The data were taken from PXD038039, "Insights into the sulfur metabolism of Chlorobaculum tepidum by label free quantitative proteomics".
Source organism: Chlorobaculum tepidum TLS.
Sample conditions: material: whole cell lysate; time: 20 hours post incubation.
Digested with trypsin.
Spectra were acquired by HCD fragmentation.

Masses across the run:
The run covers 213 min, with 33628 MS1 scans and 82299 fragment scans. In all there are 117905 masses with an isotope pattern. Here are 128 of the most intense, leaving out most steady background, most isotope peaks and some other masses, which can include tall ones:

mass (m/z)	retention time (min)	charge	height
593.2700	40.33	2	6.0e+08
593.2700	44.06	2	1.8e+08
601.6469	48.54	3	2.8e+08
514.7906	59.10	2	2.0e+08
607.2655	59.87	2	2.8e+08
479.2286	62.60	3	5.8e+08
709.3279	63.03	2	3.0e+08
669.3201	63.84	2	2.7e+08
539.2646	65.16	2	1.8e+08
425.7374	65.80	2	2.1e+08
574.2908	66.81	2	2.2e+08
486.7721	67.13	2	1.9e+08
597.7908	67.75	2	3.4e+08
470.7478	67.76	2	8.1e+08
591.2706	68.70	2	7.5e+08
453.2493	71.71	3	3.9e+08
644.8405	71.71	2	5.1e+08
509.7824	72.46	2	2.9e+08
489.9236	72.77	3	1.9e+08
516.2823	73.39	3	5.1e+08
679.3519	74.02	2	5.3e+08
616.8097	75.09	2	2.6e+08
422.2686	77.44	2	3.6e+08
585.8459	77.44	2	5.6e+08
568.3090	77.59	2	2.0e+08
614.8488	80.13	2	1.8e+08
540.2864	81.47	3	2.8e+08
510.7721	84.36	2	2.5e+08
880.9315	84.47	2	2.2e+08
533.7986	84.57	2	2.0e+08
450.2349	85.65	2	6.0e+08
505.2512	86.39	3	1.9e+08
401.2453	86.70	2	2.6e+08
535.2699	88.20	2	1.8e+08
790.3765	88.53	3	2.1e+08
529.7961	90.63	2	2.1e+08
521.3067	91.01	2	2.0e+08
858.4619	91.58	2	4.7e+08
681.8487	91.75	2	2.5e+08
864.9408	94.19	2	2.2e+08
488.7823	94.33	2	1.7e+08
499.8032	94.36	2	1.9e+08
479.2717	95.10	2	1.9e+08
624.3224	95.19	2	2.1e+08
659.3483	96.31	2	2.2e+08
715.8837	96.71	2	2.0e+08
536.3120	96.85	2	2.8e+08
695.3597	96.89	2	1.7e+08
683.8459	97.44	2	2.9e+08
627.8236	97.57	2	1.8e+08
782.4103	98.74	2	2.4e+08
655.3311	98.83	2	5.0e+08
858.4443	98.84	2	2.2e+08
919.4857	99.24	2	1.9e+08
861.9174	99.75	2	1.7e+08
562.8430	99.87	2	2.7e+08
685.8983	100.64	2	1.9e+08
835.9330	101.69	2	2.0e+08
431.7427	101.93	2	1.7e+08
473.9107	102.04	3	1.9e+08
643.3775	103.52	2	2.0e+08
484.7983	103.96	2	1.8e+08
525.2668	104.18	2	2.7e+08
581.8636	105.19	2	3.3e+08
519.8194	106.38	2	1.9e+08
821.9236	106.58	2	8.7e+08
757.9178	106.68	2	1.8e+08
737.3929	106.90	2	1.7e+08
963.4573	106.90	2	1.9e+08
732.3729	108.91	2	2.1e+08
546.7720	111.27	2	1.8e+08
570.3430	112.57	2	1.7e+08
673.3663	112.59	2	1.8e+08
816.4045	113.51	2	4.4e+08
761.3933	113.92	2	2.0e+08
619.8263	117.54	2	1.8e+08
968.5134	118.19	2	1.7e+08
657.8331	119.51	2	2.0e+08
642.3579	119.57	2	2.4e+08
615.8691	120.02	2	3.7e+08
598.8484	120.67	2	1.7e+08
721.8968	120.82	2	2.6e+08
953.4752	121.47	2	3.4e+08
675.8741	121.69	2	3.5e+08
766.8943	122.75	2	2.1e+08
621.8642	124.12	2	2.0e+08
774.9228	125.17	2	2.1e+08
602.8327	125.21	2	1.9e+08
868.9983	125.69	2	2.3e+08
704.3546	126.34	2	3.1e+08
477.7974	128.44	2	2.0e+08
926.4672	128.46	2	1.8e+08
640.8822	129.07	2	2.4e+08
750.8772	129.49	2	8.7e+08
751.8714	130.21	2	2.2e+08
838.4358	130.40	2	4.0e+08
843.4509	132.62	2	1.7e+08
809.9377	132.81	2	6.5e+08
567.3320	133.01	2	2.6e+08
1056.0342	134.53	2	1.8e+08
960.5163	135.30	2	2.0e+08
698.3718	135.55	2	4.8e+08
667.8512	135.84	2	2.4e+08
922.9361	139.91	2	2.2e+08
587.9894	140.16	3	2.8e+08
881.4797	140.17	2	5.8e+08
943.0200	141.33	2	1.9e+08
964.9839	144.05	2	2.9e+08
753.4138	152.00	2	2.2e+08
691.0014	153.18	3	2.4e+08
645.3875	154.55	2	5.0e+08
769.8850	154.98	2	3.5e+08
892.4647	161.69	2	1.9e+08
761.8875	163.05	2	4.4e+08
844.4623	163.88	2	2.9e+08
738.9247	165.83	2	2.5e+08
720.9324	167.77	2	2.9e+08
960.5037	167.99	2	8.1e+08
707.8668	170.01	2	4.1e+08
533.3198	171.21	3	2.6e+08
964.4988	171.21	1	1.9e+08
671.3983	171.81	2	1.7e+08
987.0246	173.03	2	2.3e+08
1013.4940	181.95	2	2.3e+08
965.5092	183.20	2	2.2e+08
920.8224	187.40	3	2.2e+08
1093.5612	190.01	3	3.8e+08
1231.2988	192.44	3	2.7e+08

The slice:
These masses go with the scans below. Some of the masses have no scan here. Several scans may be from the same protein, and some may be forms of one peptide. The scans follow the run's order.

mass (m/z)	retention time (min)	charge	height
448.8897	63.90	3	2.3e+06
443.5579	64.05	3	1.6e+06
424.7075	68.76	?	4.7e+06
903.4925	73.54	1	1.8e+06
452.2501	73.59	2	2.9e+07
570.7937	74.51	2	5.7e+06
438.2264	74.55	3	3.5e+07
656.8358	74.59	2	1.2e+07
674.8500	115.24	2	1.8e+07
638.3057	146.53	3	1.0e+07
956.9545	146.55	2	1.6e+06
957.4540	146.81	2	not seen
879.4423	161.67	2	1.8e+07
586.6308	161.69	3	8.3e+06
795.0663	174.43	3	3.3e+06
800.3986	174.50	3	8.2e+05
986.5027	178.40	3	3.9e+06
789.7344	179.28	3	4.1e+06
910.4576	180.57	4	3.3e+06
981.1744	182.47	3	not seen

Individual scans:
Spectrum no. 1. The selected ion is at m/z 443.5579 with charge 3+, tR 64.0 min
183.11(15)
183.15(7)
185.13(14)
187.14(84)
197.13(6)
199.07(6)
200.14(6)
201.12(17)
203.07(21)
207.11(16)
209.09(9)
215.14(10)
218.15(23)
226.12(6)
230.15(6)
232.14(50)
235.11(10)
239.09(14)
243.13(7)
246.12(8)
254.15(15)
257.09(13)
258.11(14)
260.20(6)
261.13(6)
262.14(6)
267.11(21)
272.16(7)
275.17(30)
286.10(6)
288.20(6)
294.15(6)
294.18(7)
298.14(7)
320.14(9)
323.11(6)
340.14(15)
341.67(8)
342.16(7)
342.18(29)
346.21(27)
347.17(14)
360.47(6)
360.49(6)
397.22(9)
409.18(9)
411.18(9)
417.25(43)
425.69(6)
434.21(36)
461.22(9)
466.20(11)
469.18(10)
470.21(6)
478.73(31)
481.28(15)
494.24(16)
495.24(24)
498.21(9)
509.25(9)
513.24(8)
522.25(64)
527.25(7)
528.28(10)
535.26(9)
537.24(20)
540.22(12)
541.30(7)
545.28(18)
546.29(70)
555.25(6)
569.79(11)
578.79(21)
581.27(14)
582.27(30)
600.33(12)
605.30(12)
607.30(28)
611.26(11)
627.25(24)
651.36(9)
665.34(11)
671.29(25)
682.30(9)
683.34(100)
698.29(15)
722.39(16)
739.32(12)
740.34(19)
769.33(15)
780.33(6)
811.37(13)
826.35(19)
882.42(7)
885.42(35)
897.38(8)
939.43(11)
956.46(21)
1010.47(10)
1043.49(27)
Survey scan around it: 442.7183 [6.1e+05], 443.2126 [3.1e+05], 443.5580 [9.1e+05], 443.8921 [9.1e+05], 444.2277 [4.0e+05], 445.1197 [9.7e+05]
Rank 1: TALSAW[Oxidation]HEAAGAK
P(correct): 90%
Source protein: Aminomethyltransferase (gcvT, Q8KBJ9)
Interpreted peaks: 200.14: y2-H2O, 201.12: y2-NH3, 218.15: y2, 254.15: internal-ALS-H2O, 272.16: internal-ALS, 275.17: y3, 342.18: y7^2, 346.21: y4, 409.18: internal-HEAA, 411.18: internal-AW[Oxidation]H, 417.25: y5, 434.21: y8-H2O^2, 469.18: internal-W[Oxidation]HE, 478.73: y9^2, 498.21: internal-SAW[Oxidation]H, 513.24: y10-H2O^2, 522.25: y10^2, 528.28: y6-H2O, 540.22: internal-AW[Oxidation]HE, 546.29: y6, 569.79: y11-H2O^2, 578.79: y11^2, 605.30: y12-H2O^2, 665.34: y7-H2O, 683.34: y7, 885.42: y8, 939.43: y9-NH3, 956.46: y9, 1043.49: y10

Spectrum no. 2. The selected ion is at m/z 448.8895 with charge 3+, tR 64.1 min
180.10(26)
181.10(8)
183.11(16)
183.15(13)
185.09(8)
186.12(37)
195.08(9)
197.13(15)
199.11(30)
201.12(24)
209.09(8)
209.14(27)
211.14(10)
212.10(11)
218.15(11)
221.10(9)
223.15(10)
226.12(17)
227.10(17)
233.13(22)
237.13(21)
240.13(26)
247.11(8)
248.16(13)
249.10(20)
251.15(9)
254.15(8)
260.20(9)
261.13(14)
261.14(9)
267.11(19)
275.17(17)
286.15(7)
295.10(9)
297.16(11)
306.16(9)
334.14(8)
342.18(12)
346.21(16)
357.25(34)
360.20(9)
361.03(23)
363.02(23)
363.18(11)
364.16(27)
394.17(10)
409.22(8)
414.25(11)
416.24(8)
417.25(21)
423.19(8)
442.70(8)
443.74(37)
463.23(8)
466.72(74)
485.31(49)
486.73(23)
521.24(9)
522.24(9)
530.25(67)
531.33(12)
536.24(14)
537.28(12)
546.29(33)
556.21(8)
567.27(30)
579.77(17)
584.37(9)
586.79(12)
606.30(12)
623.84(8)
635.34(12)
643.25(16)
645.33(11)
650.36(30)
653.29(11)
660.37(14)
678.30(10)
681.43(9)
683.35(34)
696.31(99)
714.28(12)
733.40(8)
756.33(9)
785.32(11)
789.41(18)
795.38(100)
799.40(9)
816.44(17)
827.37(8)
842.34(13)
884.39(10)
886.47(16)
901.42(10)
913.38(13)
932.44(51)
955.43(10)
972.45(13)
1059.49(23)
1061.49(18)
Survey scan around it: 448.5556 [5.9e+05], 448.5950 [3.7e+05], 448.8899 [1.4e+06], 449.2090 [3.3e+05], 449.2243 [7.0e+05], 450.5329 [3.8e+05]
Compared with scan 1, this peptide measures about 15.99 Da heavier. Shared peaks include that scan's y2, y3, y4, y5, y6, y7 and y7^2. Moved by the same mass, divided by the ion's charge: that scan's y8 to 901.42, y9 to 972.45, y9^2 to 486.73, y10 to 1059.49, y10^2 to 530.25.
Rank 1: TALSAW[Dioxidation]HEAAGAK
P(correct): 90%
Source protein: Aminomethyltransferase (gcvT, Q8KBJ9)
Interpreted peaks: 201.12: y2-NH3, 218.15: y2, 275.17: y3, 342.18: y7^2, 346.21: y4, 417.25: y5, 442.70: y8-NH3^2, 486.73: y9^2, 521.24: y10-H2O^2, 530.25: y10^2, 546.29: y6, 586.79: y11^2, 683.35: y7, 884.39: y8-NH3, 901.42: y8, 955.43: y9-NH3, 972.45: y9, 1059.49: y10

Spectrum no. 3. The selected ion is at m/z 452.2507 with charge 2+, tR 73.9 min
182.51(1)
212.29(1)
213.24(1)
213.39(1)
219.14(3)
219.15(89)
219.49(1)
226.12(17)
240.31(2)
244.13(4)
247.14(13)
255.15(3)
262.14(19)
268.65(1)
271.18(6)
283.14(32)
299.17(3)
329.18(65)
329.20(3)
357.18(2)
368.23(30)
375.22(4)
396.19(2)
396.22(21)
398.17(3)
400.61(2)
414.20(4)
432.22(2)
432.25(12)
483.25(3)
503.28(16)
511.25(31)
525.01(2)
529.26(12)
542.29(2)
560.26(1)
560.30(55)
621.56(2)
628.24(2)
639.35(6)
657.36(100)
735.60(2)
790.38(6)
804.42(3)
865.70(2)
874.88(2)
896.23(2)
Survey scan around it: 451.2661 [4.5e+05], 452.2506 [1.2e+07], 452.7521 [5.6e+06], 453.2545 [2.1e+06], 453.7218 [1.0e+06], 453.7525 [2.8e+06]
Rank 1: VFPGAGIDK
P(correct): 99%
Source protein: Aminomethyltransferase (gcvT, Q8KBJ9)
Interpreted peaks: 219.15: a2, 226.12: internal-PGA, 244.13: y2-H2O, 247.14: b2, 262.14: y2, 283.14: internal-PGAG, 299.17: internal-GAGI, 329.18: y7^2, 357.18: internal-AGID, 375.22: y3, 396.22: internal-PGAGI, 432.25: y4, 503.28: y5, 511.25: internal-PGAGID, 542.29: y6-H2O, 560.30: y6, 639.35: y7-H2O, 657.36: y7, 804.42: y8

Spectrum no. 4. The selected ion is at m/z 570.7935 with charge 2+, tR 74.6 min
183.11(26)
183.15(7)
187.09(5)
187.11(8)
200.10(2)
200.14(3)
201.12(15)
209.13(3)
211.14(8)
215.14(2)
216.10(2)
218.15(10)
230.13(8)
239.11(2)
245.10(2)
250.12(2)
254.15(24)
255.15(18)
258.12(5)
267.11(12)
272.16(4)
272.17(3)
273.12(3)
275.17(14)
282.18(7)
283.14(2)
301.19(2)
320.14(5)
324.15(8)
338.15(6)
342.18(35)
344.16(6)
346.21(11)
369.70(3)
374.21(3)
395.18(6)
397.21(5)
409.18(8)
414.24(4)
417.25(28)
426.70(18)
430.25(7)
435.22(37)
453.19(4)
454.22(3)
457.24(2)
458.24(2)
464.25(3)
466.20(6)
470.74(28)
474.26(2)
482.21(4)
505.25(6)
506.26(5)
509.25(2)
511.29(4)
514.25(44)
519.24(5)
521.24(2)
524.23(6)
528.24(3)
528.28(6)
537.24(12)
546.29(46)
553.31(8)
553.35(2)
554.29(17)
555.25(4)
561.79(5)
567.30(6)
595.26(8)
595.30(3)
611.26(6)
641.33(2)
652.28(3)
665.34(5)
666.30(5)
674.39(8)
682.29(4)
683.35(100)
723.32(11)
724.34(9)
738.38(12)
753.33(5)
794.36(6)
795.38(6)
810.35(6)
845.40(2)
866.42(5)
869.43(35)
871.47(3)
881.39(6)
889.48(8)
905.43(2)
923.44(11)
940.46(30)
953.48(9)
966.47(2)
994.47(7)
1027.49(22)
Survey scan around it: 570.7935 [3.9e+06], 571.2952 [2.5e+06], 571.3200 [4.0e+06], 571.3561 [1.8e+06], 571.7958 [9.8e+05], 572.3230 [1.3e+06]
Compared with scan 1, this peptide measures about 188.08 Da lighter. Shared peaks include that scan's y2, y3, y4, y5, y6, y7 and y7^2.
Rank 1: LSAWHEAAGAK
P(correct): 99%
Source protein: Aminomethyltransferase (gcvT, Q8KBJ9)
Interpreted peaks: 183.11: b2-H2O, 200.10: internal-AAG, 200.14: y2-H2O, 201.12: b2, 209.13: y5^2, 218.15: y2, 230.13: internal-AW-CO, 239.11: internal-HE-CO, 254.15: b3-H2O, 258.12: internal-AW, 267.11: internal-HE, 272.16: b3, 275.17: y3, 320.14: internal-HEA-H2O, 324.15: internal-WH, 338.15: internal-HEA, 342.18: y7^2, 346.21: y4, 395.18: internal-AWH, 409.18: internal-HEAA, 417.25: y5, 426.70: y8-NH3^2, 430.25: a4, 435.22: y8^2, 453.19: internal-WHE, 458.24: b4, 470.74: y9^2, 482.21: internal-SAWH, 505.25: y10-H2O^2, 514.25: y10^2, 524.23: internal-AWHE, 528.28: y6-H2O, 546.29: y6, 561.79: p-H2O^2, 567.30: a5, 595.30: b5, 665.34: y7-H2O, 683.35: y7, 724.34: b6, 795.38: b7, 866.42: b8, 869.43: y8, 905.43: b9-H2O, 923.44: b9, 940.46: y9, 966.47: a10, 994.47: b10, 1027.49: y10

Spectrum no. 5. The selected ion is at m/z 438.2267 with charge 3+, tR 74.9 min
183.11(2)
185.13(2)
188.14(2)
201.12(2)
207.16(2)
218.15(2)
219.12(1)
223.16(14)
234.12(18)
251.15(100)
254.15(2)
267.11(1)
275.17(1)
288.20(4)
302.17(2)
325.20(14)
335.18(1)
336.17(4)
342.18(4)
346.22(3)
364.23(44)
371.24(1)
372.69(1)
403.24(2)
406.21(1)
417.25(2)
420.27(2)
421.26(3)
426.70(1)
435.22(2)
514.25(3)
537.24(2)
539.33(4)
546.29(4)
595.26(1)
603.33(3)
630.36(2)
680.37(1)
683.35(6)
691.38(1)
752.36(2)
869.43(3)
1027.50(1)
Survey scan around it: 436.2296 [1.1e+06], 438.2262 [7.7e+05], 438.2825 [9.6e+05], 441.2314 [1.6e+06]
Compared with scan 1, this peptide measures about 15.99 Da lighter. The peaks in common include that scan's y2, y3, y5, y6, y7 and y7^2. Moved by the same mass, divided by the ion's charge: scan 1's y8 to 869.43, y10 to 1027.50, y10^2 to 514.25.
Rank 1: TALSAWHEAAGAK
P(correct): 90%
Source protein: Aminomethyltransferase (gcvT, Q8KBJ9)
Interpreted peaks: 201.12: y2-NH3, 218.15: y2, 275.17: y3, 342.18: y7^2, 417.25: y5, 426.70: y8-NH3^2, 435.22: y8^2, 514.25: y10^2, 546.29: y6, 683.35: y7, 869.43: y8, 1027.50: y10

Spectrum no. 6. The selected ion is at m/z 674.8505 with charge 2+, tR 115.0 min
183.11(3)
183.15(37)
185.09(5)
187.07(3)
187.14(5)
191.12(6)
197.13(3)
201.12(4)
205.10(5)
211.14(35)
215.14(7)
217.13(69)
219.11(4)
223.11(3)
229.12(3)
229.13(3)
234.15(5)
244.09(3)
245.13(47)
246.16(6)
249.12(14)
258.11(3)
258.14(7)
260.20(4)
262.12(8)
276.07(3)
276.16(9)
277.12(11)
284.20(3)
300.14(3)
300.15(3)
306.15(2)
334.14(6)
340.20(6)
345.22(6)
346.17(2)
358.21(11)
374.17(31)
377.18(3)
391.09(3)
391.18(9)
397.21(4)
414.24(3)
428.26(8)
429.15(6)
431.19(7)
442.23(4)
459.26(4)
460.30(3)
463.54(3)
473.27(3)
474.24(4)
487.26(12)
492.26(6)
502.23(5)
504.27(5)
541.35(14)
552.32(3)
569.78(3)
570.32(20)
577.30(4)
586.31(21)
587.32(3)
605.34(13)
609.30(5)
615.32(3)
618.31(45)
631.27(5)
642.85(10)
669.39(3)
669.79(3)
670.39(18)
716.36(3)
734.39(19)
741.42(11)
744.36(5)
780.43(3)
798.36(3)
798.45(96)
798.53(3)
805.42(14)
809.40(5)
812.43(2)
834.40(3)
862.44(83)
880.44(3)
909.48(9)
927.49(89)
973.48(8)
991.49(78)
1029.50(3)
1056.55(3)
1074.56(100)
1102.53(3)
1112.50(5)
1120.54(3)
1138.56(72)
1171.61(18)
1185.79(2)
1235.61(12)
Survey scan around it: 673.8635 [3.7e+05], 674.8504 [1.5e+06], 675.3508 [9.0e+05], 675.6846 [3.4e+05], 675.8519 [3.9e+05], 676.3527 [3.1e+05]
Rank 1: LPFEGAEIM[Oxidation]VAR
P(correct): 99%
Source protein: Aminomethyltransferase (gcvT, Q8KBJ9)
Interpreted peaks: 183.15: a2, 211.14: b2, 229.13: y2-NH3, 246.16: y2, 258.11: internal-EGA, 334.14: internal-FEG, 340.20: b3-H2O, 345.22: y3, 358.21: b3, 374.17: internal-PFE, 428.26: y4-CH4SO, 431.19: internal-PFEG, 459.26: a4, 487.26: b4, 492.26: y4, 502.23: internal-PFEGA, 541.35: y5-CH4SO, 569.78: y10^2, 586.31: y11-CH4SO^2, 605.34: y5, 609.30: y11-H2O^2, 615.32: b6, 618.31: y11^2, 631.27: internal-PFEGAE, 642.85: p-CH4SO^2, 670.39: y6-CH4SO, 716.36: a7, 734.39: y6, 741.42: y7-CH4SO, 744.36: b7, 798.45: y8-CH4SO, 805.42: y7, 862.44: y8, 927.49: y9-CH4SO, 973.48: y9-H2O, 991.49: y9, 1074.56: y10-CH4SO, 1120.54: y10-H2O, 1138.56: y10, 1235.61: y11
Looks chimeric with: IHSGEGGLTMEIEVPPTGAK (3+), giving 473.27: y5, 570.32: y6, 669.39: y7, 1112.50: b11, 1171.61: y11

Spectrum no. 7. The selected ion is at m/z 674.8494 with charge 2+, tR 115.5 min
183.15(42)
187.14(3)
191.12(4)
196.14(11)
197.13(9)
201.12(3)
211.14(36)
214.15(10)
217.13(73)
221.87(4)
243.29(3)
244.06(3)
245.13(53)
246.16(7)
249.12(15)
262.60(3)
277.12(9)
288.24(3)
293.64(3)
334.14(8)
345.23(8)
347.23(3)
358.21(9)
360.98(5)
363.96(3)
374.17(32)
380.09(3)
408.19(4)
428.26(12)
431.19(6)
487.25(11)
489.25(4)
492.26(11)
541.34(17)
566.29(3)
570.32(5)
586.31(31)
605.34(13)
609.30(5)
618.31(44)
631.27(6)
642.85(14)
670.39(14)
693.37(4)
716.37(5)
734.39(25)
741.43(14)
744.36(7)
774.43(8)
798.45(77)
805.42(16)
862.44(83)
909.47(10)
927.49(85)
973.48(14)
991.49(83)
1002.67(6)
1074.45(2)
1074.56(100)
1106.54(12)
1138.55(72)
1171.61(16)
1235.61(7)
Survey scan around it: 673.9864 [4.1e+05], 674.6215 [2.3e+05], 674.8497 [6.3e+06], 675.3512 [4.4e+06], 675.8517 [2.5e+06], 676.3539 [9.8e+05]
The same precursor as scan 6. Recurring here: scan 6's y5, y6, y7, y8, y9, y10, y11 and y11^2.
Rank 1: LPFEGAEIM[Oxidation]VAR
P(correct): 99%
Source protein: Aminomethyltransferase (gcvT, Q8KBJ9)
Interpreted peaks: 183.15: a2, 211.14: b2, 217.13: internal-PF-CO, 245.13: internal-PF, 246.16: y2, 249.12: internal-FE-CO, 277.12: internal-FE, 334.14: internal-FEG, 345.23: y3, 358.21: b3, 374.17: internal-PFE, 428.26: y4-CH4SO, 431.19: internal-PFEG, 487.25: b4, 492.26: y4, 541.34: y5-CH4SO, 586.31: y11-CH4SO^2, 605.34: y5, 609.30: y11-H2O^2, 618.31: y11^2, 631.27: internal-PFEGAE, 642.85: p-CH4SO^2, 670.39: y6-CH4SO, 734.39: y6, 741.43: y7-CH4SO, 744.36: b7, 798.45: y8-CH4SO, 805.42: y7, 862.44: y8, 927.49: y9-CH4SO, 973.48: y9-H2O, 991.49: y9, 1074.56: y10-CH4SO, 1138.55: y10, 1171.61: y11-CH4SO, 1235.61: y11

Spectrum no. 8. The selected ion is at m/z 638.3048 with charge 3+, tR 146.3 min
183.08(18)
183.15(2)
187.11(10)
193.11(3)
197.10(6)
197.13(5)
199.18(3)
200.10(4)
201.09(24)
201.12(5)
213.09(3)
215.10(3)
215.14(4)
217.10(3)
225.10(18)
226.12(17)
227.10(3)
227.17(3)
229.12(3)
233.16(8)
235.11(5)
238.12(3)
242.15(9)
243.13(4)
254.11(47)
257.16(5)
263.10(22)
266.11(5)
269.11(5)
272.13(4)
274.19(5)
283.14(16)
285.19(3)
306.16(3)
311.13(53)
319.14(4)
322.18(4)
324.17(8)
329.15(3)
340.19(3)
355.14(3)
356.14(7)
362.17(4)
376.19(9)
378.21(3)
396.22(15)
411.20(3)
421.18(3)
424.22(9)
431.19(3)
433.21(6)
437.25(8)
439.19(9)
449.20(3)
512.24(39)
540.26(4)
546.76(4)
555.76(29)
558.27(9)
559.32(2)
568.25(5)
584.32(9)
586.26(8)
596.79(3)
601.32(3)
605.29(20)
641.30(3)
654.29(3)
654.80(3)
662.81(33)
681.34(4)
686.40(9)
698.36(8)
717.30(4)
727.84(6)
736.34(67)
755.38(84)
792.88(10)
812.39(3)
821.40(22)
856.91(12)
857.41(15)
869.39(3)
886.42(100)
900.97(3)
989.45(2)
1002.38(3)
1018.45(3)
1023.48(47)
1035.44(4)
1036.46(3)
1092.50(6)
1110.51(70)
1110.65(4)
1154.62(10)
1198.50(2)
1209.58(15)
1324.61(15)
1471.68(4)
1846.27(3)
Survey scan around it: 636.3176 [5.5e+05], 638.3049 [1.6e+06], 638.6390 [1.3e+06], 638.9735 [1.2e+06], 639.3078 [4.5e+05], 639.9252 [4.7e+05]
Rank 1: EAAGLFDVSHMGNFYVR
P(correct): 99%
Source protein: Aminomethyltransferase (gcvT, Q8KBJ9)
Interpreted peaks: 183.08: b2-H2O, 187.11: internal-VS, 197.10: internal-SH-CO, 200.10: internal-AAG, 201.09: b2, 215.10: internal-DV, 225.10: internal-SH, 235.11: internal-FD-CO, 242.15: internal-AGL, 254.11: b3-H2O, 257.16: y2-NH3, 263.10: internal-FD, 269.11: internal-HM, 272.13: b3, 274.19: y2, 306.16: internal-VSH-H2O, 311.13: b4-H2O, 319.14: internal-GNF, 324.17: internal-VSH, 329.15: b4, 356.14: internal-SHM, 362.17: internal-FDV, 376.19: internal-LFD, 424.22: b5-H2O, 433.21: internal-GLFD, 437.25: y3, 439.19: internal-DVSH, 449.20: internal-FDVS, 512.24: y8^2, 546.76: y9-H2O^2, 555.76: y9^2, 584.32: y4, 605.29: y10^2, 662.81: y11^2, 681.34: y5-NH3, 698.36: y5, 727.84: y12-NH3^2, 736.34: y12^2, 755.38: y6, 792.88: y13^2, 812.39: y14-H2O^2, 821.40: y14^2, 856.91: y15^2, 857.41: y15^2 M+1, 869.39: y7-NH3, 886.42: y7, 1023.48: y8, 1092.50: y9-H2O, 1110.51: y9, 1209.58: y10, 1324.61: y11, 1471.68: y12

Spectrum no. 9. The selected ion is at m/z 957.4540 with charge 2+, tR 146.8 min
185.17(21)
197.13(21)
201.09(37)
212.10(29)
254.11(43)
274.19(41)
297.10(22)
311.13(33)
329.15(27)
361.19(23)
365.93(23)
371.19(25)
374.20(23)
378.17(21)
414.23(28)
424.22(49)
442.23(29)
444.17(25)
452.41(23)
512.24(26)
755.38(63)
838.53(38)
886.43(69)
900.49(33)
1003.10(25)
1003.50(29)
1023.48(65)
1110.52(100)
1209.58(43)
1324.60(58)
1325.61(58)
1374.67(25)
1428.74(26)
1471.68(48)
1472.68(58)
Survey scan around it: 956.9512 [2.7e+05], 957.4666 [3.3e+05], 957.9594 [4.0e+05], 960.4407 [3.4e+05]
Rank 1: EAAGLFDVSHMGNFYVR at M+1
P(correct): 99%
Source protein: Aminomethyltransferase (gcvT, Q8KBJ9)
Interpreted peaks: 201.09: b2, 254.11: b3-H2O, 274.19: y2, 311.13: b4-H2O, 329.15: b4, 414.23: a5, 424.22: b5-H2O, 442.23: b5, 512.24: y8^2, 755.38: y6, 886.43: y7, 1023.48: y8, 1110.52: y9, 1209.58: y10, 1324.60: y11, 1325.61: y11 M+1, 1471.68: y12, 1472.68: y12 M+1

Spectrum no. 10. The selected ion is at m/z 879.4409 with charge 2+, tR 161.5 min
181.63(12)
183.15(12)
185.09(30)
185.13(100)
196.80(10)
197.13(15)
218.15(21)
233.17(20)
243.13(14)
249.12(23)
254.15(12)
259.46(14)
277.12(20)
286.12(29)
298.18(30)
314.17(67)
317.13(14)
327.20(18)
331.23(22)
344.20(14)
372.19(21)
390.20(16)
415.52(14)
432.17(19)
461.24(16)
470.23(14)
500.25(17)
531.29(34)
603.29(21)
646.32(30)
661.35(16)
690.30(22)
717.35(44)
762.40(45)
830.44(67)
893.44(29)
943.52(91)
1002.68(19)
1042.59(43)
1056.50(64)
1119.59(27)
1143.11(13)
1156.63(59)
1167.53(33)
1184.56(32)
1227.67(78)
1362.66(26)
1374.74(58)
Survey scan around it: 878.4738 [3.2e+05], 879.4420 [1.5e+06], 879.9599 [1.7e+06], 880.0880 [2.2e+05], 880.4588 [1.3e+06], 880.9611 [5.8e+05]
Rank 1: ALEFLQYMTTNDLAK
P(correct): 99%
Source protein: Aminomethyltransferase (gcvT, Q8KBJ9)
Interpreted peaks: 185.13: b2, 218.15: y2, 314.17: b3, 331.23: y3, 372.19: internal-LEF-H2O, 390.20: internal-LEF, 432.17: internal-TTND, 461.24: b4, 661.35: y6, 762.40: y7, 893.44: y8, 1056.50: y9, 1167.53: y10-NH3, 1184.56: y10

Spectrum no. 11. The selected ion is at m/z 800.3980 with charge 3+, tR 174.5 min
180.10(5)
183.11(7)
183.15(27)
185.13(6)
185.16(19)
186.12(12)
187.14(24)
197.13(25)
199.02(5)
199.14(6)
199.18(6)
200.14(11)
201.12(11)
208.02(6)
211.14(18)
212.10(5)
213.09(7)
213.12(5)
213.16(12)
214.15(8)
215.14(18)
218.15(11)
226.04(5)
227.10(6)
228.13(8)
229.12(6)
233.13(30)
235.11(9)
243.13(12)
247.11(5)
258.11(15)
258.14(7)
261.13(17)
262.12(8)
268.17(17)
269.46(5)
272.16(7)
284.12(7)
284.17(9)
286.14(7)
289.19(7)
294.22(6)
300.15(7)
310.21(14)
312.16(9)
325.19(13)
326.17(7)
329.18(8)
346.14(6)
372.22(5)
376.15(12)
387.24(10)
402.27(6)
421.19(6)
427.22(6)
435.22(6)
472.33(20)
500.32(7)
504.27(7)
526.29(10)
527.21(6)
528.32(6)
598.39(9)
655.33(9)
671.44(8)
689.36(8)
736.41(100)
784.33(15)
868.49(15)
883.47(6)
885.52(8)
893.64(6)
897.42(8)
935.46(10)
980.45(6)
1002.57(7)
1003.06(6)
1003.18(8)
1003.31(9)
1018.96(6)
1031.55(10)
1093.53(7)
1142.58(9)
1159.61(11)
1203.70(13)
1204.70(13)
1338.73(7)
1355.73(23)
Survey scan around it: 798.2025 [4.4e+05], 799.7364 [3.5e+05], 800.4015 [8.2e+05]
Rank 1: M[Oxidation]IDFGGFLM[Oxidation]PVQYTGIIAEHK
P(correct): 90%
Source protein: Aminomethyltransferase (gcvT, Q8KBJ9)
Interpreted peaks: 197.13: b2-CH4SO, 233.13: a2, 261.13: b2, 284.17: y2, 312.16: b3-CH4SO, 376.15: b3, 784.33: b7, 868.49: y8, 897.42: b8, 980.45: b9-CH4SO, 1031.55: y9, 1142.58: y10-NH3, 1159.61: y10, 1355.73: y12

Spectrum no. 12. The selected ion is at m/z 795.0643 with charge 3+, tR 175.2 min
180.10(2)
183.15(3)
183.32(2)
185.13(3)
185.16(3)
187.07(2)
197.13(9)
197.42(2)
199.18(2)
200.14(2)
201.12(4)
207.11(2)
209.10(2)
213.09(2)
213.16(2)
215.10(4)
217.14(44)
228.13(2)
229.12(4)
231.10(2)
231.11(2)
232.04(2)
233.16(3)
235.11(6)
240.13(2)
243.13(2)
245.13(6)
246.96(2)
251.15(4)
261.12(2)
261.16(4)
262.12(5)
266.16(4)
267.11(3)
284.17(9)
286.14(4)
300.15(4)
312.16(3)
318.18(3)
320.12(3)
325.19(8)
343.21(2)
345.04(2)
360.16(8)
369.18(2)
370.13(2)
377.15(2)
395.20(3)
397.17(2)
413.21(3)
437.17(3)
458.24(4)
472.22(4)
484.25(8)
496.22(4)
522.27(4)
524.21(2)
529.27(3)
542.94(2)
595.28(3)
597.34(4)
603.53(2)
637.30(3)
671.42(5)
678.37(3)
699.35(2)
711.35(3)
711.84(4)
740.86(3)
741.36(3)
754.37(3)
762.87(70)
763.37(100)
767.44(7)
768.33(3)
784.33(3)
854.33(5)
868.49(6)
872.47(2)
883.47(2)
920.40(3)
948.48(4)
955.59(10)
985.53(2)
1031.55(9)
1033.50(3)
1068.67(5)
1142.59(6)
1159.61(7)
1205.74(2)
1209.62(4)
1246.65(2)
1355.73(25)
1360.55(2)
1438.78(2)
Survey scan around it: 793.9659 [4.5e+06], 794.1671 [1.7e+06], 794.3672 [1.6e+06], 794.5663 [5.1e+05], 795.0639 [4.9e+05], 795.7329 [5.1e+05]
Against scan 11, this peptide measures about 16.00 Da lighter. Shared peaks include scan 11's y2, y8, y9, y10 and y12. Moved by the same mass: that scan's b2 to 245.13, b3 to 360.16, b7 to 768.33.
Rank 1: MIDFGGFLM[Oxidation]PVQYTGIIAEHK
P(correct): 98%
Source protein: Aminomethyltransferase (gcvT, Q8KBJ9)
Interpreted peaks: 207.11: y3^2, 217.14: a2, 245.13: b2, 262.12: internal-FGG, 266.16: y2-H2O, 284.17: y2, 318.18: internal-GFL, 320.12: internal-DFG, 325.19: internal-PVQ, 360.16: b3, 377.15: internal-DFGG, 395.20: y3-H2O, 413.21: y3, 472.22: internal-M[Oxidation]PVQ, 484.25: y4, 597.34: y5, 678.37: y12^2, 767.44: y7, 768.33: b7, 868.49: y8, 1031.55: y9, 1142.59: y10-NH3, 1159.61: y10, 1355.73: y12

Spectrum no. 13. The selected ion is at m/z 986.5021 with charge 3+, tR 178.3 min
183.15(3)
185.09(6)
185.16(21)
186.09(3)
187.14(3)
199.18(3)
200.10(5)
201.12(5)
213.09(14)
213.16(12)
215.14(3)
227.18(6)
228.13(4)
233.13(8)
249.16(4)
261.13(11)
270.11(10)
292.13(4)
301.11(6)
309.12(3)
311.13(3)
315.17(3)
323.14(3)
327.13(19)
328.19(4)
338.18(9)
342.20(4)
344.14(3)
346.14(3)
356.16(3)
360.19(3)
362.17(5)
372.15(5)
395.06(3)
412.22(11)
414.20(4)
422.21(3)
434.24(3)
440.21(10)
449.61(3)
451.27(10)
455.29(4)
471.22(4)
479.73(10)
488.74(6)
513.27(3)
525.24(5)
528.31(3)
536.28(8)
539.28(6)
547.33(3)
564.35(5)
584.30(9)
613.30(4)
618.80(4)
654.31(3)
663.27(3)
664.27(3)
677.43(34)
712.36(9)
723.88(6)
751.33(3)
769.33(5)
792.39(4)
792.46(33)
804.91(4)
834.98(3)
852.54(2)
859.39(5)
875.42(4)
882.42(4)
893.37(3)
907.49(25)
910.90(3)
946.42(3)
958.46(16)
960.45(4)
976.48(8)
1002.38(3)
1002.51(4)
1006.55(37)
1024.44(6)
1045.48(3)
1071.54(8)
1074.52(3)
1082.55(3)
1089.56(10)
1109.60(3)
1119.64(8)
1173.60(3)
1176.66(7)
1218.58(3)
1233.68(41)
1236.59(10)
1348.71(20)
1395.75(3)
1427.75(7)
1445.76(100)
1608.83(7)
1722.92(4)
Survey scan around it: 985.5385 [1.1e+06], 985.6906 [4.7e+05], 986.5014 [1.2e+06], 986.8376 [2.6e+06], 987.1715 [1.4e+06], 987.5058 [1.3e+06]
Rank 1: IVDGQAQYTLM[Oxidation]LYPDGGIVDDLIIYR
P(correct): 99%
Source protein: Aminomethyltransferase (gcvT, Q8KBJ9)
Interpreted peaks: 185.09: internal-PD-CO, 185.16: a2, 186.09: internal-GQ, 187.14: internal-TL-CO, 199.18: internal-LI-CO, 200.10: internal-QA, 213.09: internal-PD, 213.16: b2, 215.14: internal-TL, 227.18: internal-LI, 228.13: internal-GGI, 233.13: internal-LM[Oxidation]-CO, 261.13: internal-LM[Oxidation], 270.11: internal-PDG, 292.13: internal-QY, 301.11: internal-DGQ, 327.13: internal-PDGG, 328.19: b3, 338.18: y2, 342.20: internal-DLI, 344.14: internal-DDL, 362.17: internal-TLM[Oxidation], 372.15: internal-DGQA, 434.24: y3-NH3, 440.21: internal-PDGGI, 451.27: y3, 455.29: internal-DLII, 513.27: b5, 525.24: internal-YTLM[Oxidation], 539.28: internal-PDGGIV, 547.33: y4-NH3, 564.35: y4, 584.30: b6, 677.43: y5, 712.36: b7, 792.46: y6, 804.91: y14^2, 875.42: b8, 907.49: y7, 958.46: b9-H2O, 976.48: b9, 1006.55: y8, 1071.54: b10-H2O, 1089.56: b10, 1119.64: y9, 1176.66: y10, 1218.58: b11-H2O, 1233.68: y11, 1236.59: b11, 1348.71: y12, 1427.75: y13-H2O, 1445.76: y13, 1608.83: y14

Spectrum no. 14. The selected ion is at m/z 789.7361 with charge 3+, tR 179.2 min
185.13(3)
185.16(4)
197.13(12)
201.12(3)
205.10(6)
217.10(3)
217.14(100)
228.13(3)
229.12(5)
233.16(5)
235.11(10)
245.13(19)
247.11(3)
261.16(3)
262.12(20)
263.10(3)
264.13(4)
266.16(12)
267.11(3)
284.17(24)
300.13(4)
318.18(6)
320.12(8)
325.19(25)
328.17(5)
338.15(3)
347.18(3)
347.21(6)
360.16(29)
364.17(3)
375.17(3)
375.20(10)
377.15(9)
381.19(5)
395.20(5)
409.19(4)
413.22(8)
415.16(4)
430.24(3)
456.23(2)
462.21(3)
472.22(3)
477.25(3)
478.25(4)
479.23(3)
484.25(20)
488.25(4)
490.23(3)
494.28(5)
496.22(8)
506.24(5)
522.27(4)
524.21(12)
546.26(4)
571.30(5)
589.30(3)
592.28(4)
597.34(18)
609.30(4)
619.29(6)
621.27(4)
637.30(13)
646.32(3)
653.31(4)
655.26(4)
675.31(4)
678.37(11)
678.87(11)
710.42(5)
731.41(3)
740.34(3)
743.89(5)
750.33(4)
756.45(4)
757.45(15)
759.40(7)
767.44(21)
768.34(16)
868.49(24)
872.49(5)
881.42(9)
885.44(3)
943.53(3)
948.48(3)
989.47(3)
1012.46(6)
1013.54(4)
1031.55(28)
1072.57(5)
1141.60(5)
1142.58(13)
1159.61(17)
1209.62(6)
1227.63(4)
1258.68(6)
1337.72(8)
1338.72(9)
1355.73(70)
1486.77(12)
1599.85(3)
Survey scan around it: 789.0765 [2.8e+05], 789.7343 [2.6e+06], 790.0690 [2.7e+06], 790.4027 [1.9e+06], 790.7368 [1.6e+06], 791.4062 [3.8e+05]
Against scan 12, this peptide measures about 15.98 Da lighter. Recurring here: that scan's y4, y5, y7, y8, y9, y10, y12 and y12^2.
Rank 1: MIDFGGFLMPVQYTGIIAEHK
P(correct): 99%
Source protein: Aminomethyltransferase (gcvT, Q8KBJ9)
Interpreted peaks: 185.13: internal-IA, 197.13: internal-PV, 201.12: internal-ID-CO, 205.10: internal-FG, 217.14: a2, 228.13: internal-VQ, 229.12: internal-ID, 233.16: internal-FL-CO, 235.11: internal-DF-CO, 245.13: b2, 261.16: internal-FL, 262.12: internal-FGG, 263.10: internal-DF, 266.16: y2-H2O, 267.11: internal-EH, 284.17: y2, 318.18: internal-GFL, 320.12: internal-DFG, 325.19: internal-PVQ, 328.17: internal-MPV, 338.15: internal-AEH, 360.16: b3, 375.20: internal-GGFL, 377.15: internal-DFGG, 395.20: y3-H2O, 409.19: internal-FGGF, 413.22: y3, 456.23: internal-MPVQ, 484.25: y4, 488.25: internal-PVQY, 571.30: y10-H2O^2, 589.30: internal-PVQYT, 597.34: y5, 621.27: b6, 646.32: internal-PVQYTG, 678.37: y12^2, 678.87: y12^2 M+1, 710.42: y6, 740.34: a7, 743.89: y13^2, 750.33: b7-H2O, 767.44: y7, 768.34: b7, 868.49: y8, 881.42: b8, 1012.46: b9, 1013.54: y9-H2O, 1031.55: y9, 1141.60: y10-H2O, 1142.58: y10-NH3, 1159.61: y10, 1258.68: y11, 1337.72: y12-H2O, 1338.72: y12-H2O M+1, 1355.73: y12, 1486.77: y13, 1599.85: y14

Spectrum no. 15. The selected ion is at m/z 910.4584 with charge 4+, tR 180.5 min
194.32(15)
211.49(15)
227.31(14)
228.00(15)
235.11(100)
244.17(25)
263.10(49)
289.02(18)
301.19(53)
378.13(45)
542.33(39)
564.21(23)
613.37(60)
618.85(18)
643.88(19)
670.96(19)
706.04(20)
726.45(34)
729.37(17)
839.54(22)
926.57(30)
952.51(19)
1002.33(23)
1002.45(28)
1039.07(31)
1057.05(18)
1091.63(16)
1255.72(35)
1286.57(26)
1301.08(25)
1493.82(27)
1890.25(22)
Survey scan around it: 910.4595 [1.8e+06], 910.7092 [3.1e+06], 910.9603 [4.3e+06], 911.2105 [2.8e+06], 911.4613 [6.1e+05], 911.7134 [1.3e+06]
Rank 1: DFDWLSSHIGQFEGVALENHTSELSLIALQGPK
P(correct): 90%
Source protein: Aminomethyltransferase (gcvT, Q8KBJ9)
Interpreted peaks: 235.11: a2, 244.17: y2, 263.10: b2, 301.19: y3, 378.13: b3, 542.33: y5, 564.21: b4, 613.37: y6, 726.45: y7, 839.54: y8, 926.57: y9, 952.51: y18-NH3^2, 1039.07: y20^2, 1255.72: y12, 1286.57: b11, 1493.82: y14

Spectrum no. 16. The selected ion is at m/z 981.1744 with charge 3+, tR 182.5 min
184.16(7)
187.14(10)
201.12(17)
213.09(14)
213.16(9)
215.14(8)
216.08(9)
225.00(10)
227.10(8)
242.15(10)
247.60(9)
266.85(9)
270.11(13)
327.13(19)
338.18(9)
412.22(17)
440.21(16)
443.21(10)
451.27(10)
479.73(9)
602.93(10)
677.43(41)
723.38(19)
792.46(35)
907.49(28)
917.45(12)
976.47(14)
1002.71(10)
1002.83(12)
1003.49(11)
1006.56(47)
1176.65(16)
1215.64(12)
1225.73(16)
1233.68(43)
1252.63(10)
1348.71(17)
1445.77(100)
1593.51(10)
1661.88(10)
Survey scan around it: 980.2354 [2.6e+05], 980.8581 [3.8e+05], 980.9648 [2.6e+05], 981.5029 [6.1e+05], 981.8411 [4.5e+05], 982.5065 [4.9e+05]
Relative to scan 13, the neutral mass is about 15.98 Da lighter. Recurring here: that scan's y5, y6, y7, y8, y10, y11, y12 and y13.
Rank 1: IVDGQAQYTLMLYPDGGIVDDLIIYR
P(correct): 90%
Source protein: Aminomethyltransferase (gcvT, Q8KBJ9)
Interpreted peaks: 187.14: internal-TL-CO, 213.09: internal-PD, 213.16: b2, 215.14: internal-TL, 270.11: internal-PDG, 327.13: internal-PDGG, 338.18: y2, 440.21: internal-PDGGI, 443.21: internal-IVDD, 451.27: y3, 677.43: y5, 723.38: y13^2, 792.46: y6, 907.49: y7, 976.47: b9, 1006.56: y8, 1176.65: y10, 1233.68: y11, 1348.71: y12, 1445.77: y13

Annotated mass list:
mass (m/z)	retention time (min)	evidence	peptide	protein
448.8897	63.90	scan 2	TALSAW[Dioxidation]HEAAGAK	gcvT
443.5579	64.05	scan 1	TALSAW[Oxidation]HEAAGAK	gcvT
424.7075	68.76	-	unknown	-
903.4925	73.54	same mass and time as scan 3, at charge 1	VFPGAGIDK	gcvT
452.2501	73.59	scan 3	VFPGAGIDK	gcvT
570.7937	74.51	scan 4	LSAWHEAAGAK	gcvT
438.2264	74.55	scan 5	TALSAWHEAAGAK	gcvT
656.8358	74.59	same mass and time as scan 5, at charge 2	TALSAWHEAAGAK	gcvT
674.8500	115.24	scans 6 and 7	LPFEGAEIM[Oxidation]VAR	gcvT
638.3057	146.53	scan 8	EAAGLFDVSHMGNFYVR	gcvT
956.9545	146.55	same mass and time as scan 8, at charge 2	EAAGLFDVSHMGNFYVR	gcvT
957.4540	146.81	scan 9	EAAGLFDVSHMGNFYVR at M+1	gcvT
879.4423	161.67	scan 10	ALEFLQYMTTNDLAK	gcvT
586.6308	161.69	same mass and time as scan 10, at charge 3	ALEFLQYMTTNDLAK	gcvT
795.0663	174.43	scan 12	MIDFGGFLM[Oxidation]PVQYTGIIAEHK	gcvT
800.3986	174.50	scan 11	M[Oxidation]IDFGGFLM[Oxidation]PVQYTGIIAEHK	gcvT
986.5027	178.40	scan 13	IVDGQAQYTLM[Oxidation]LYPDGGIVDDLIIYR	gcvT
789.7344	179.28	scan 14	MIDFGGFLMPVQYTGIIAEHK	gcvT
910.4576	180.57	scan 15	DFDWLSSHIGQFEGVALENHTSELSLIALQGPK	gcvT
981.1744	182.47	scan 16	IVDGQAQYTLMLYPDGGIVDDLIIYR	gcvT

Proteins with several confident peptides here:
- Scans 1, 2, 3, 4, 5, 6, 7, 8, 9, 10, 11, 12, 13, 14, 15 and 16: 9 peptides of Aminomethyltransferase (gcvT, Q8KBJ9). These scans cover residues 4-37, 41-57, 61-101, 119-151, 159-167 and 176-187 of its 365 residues.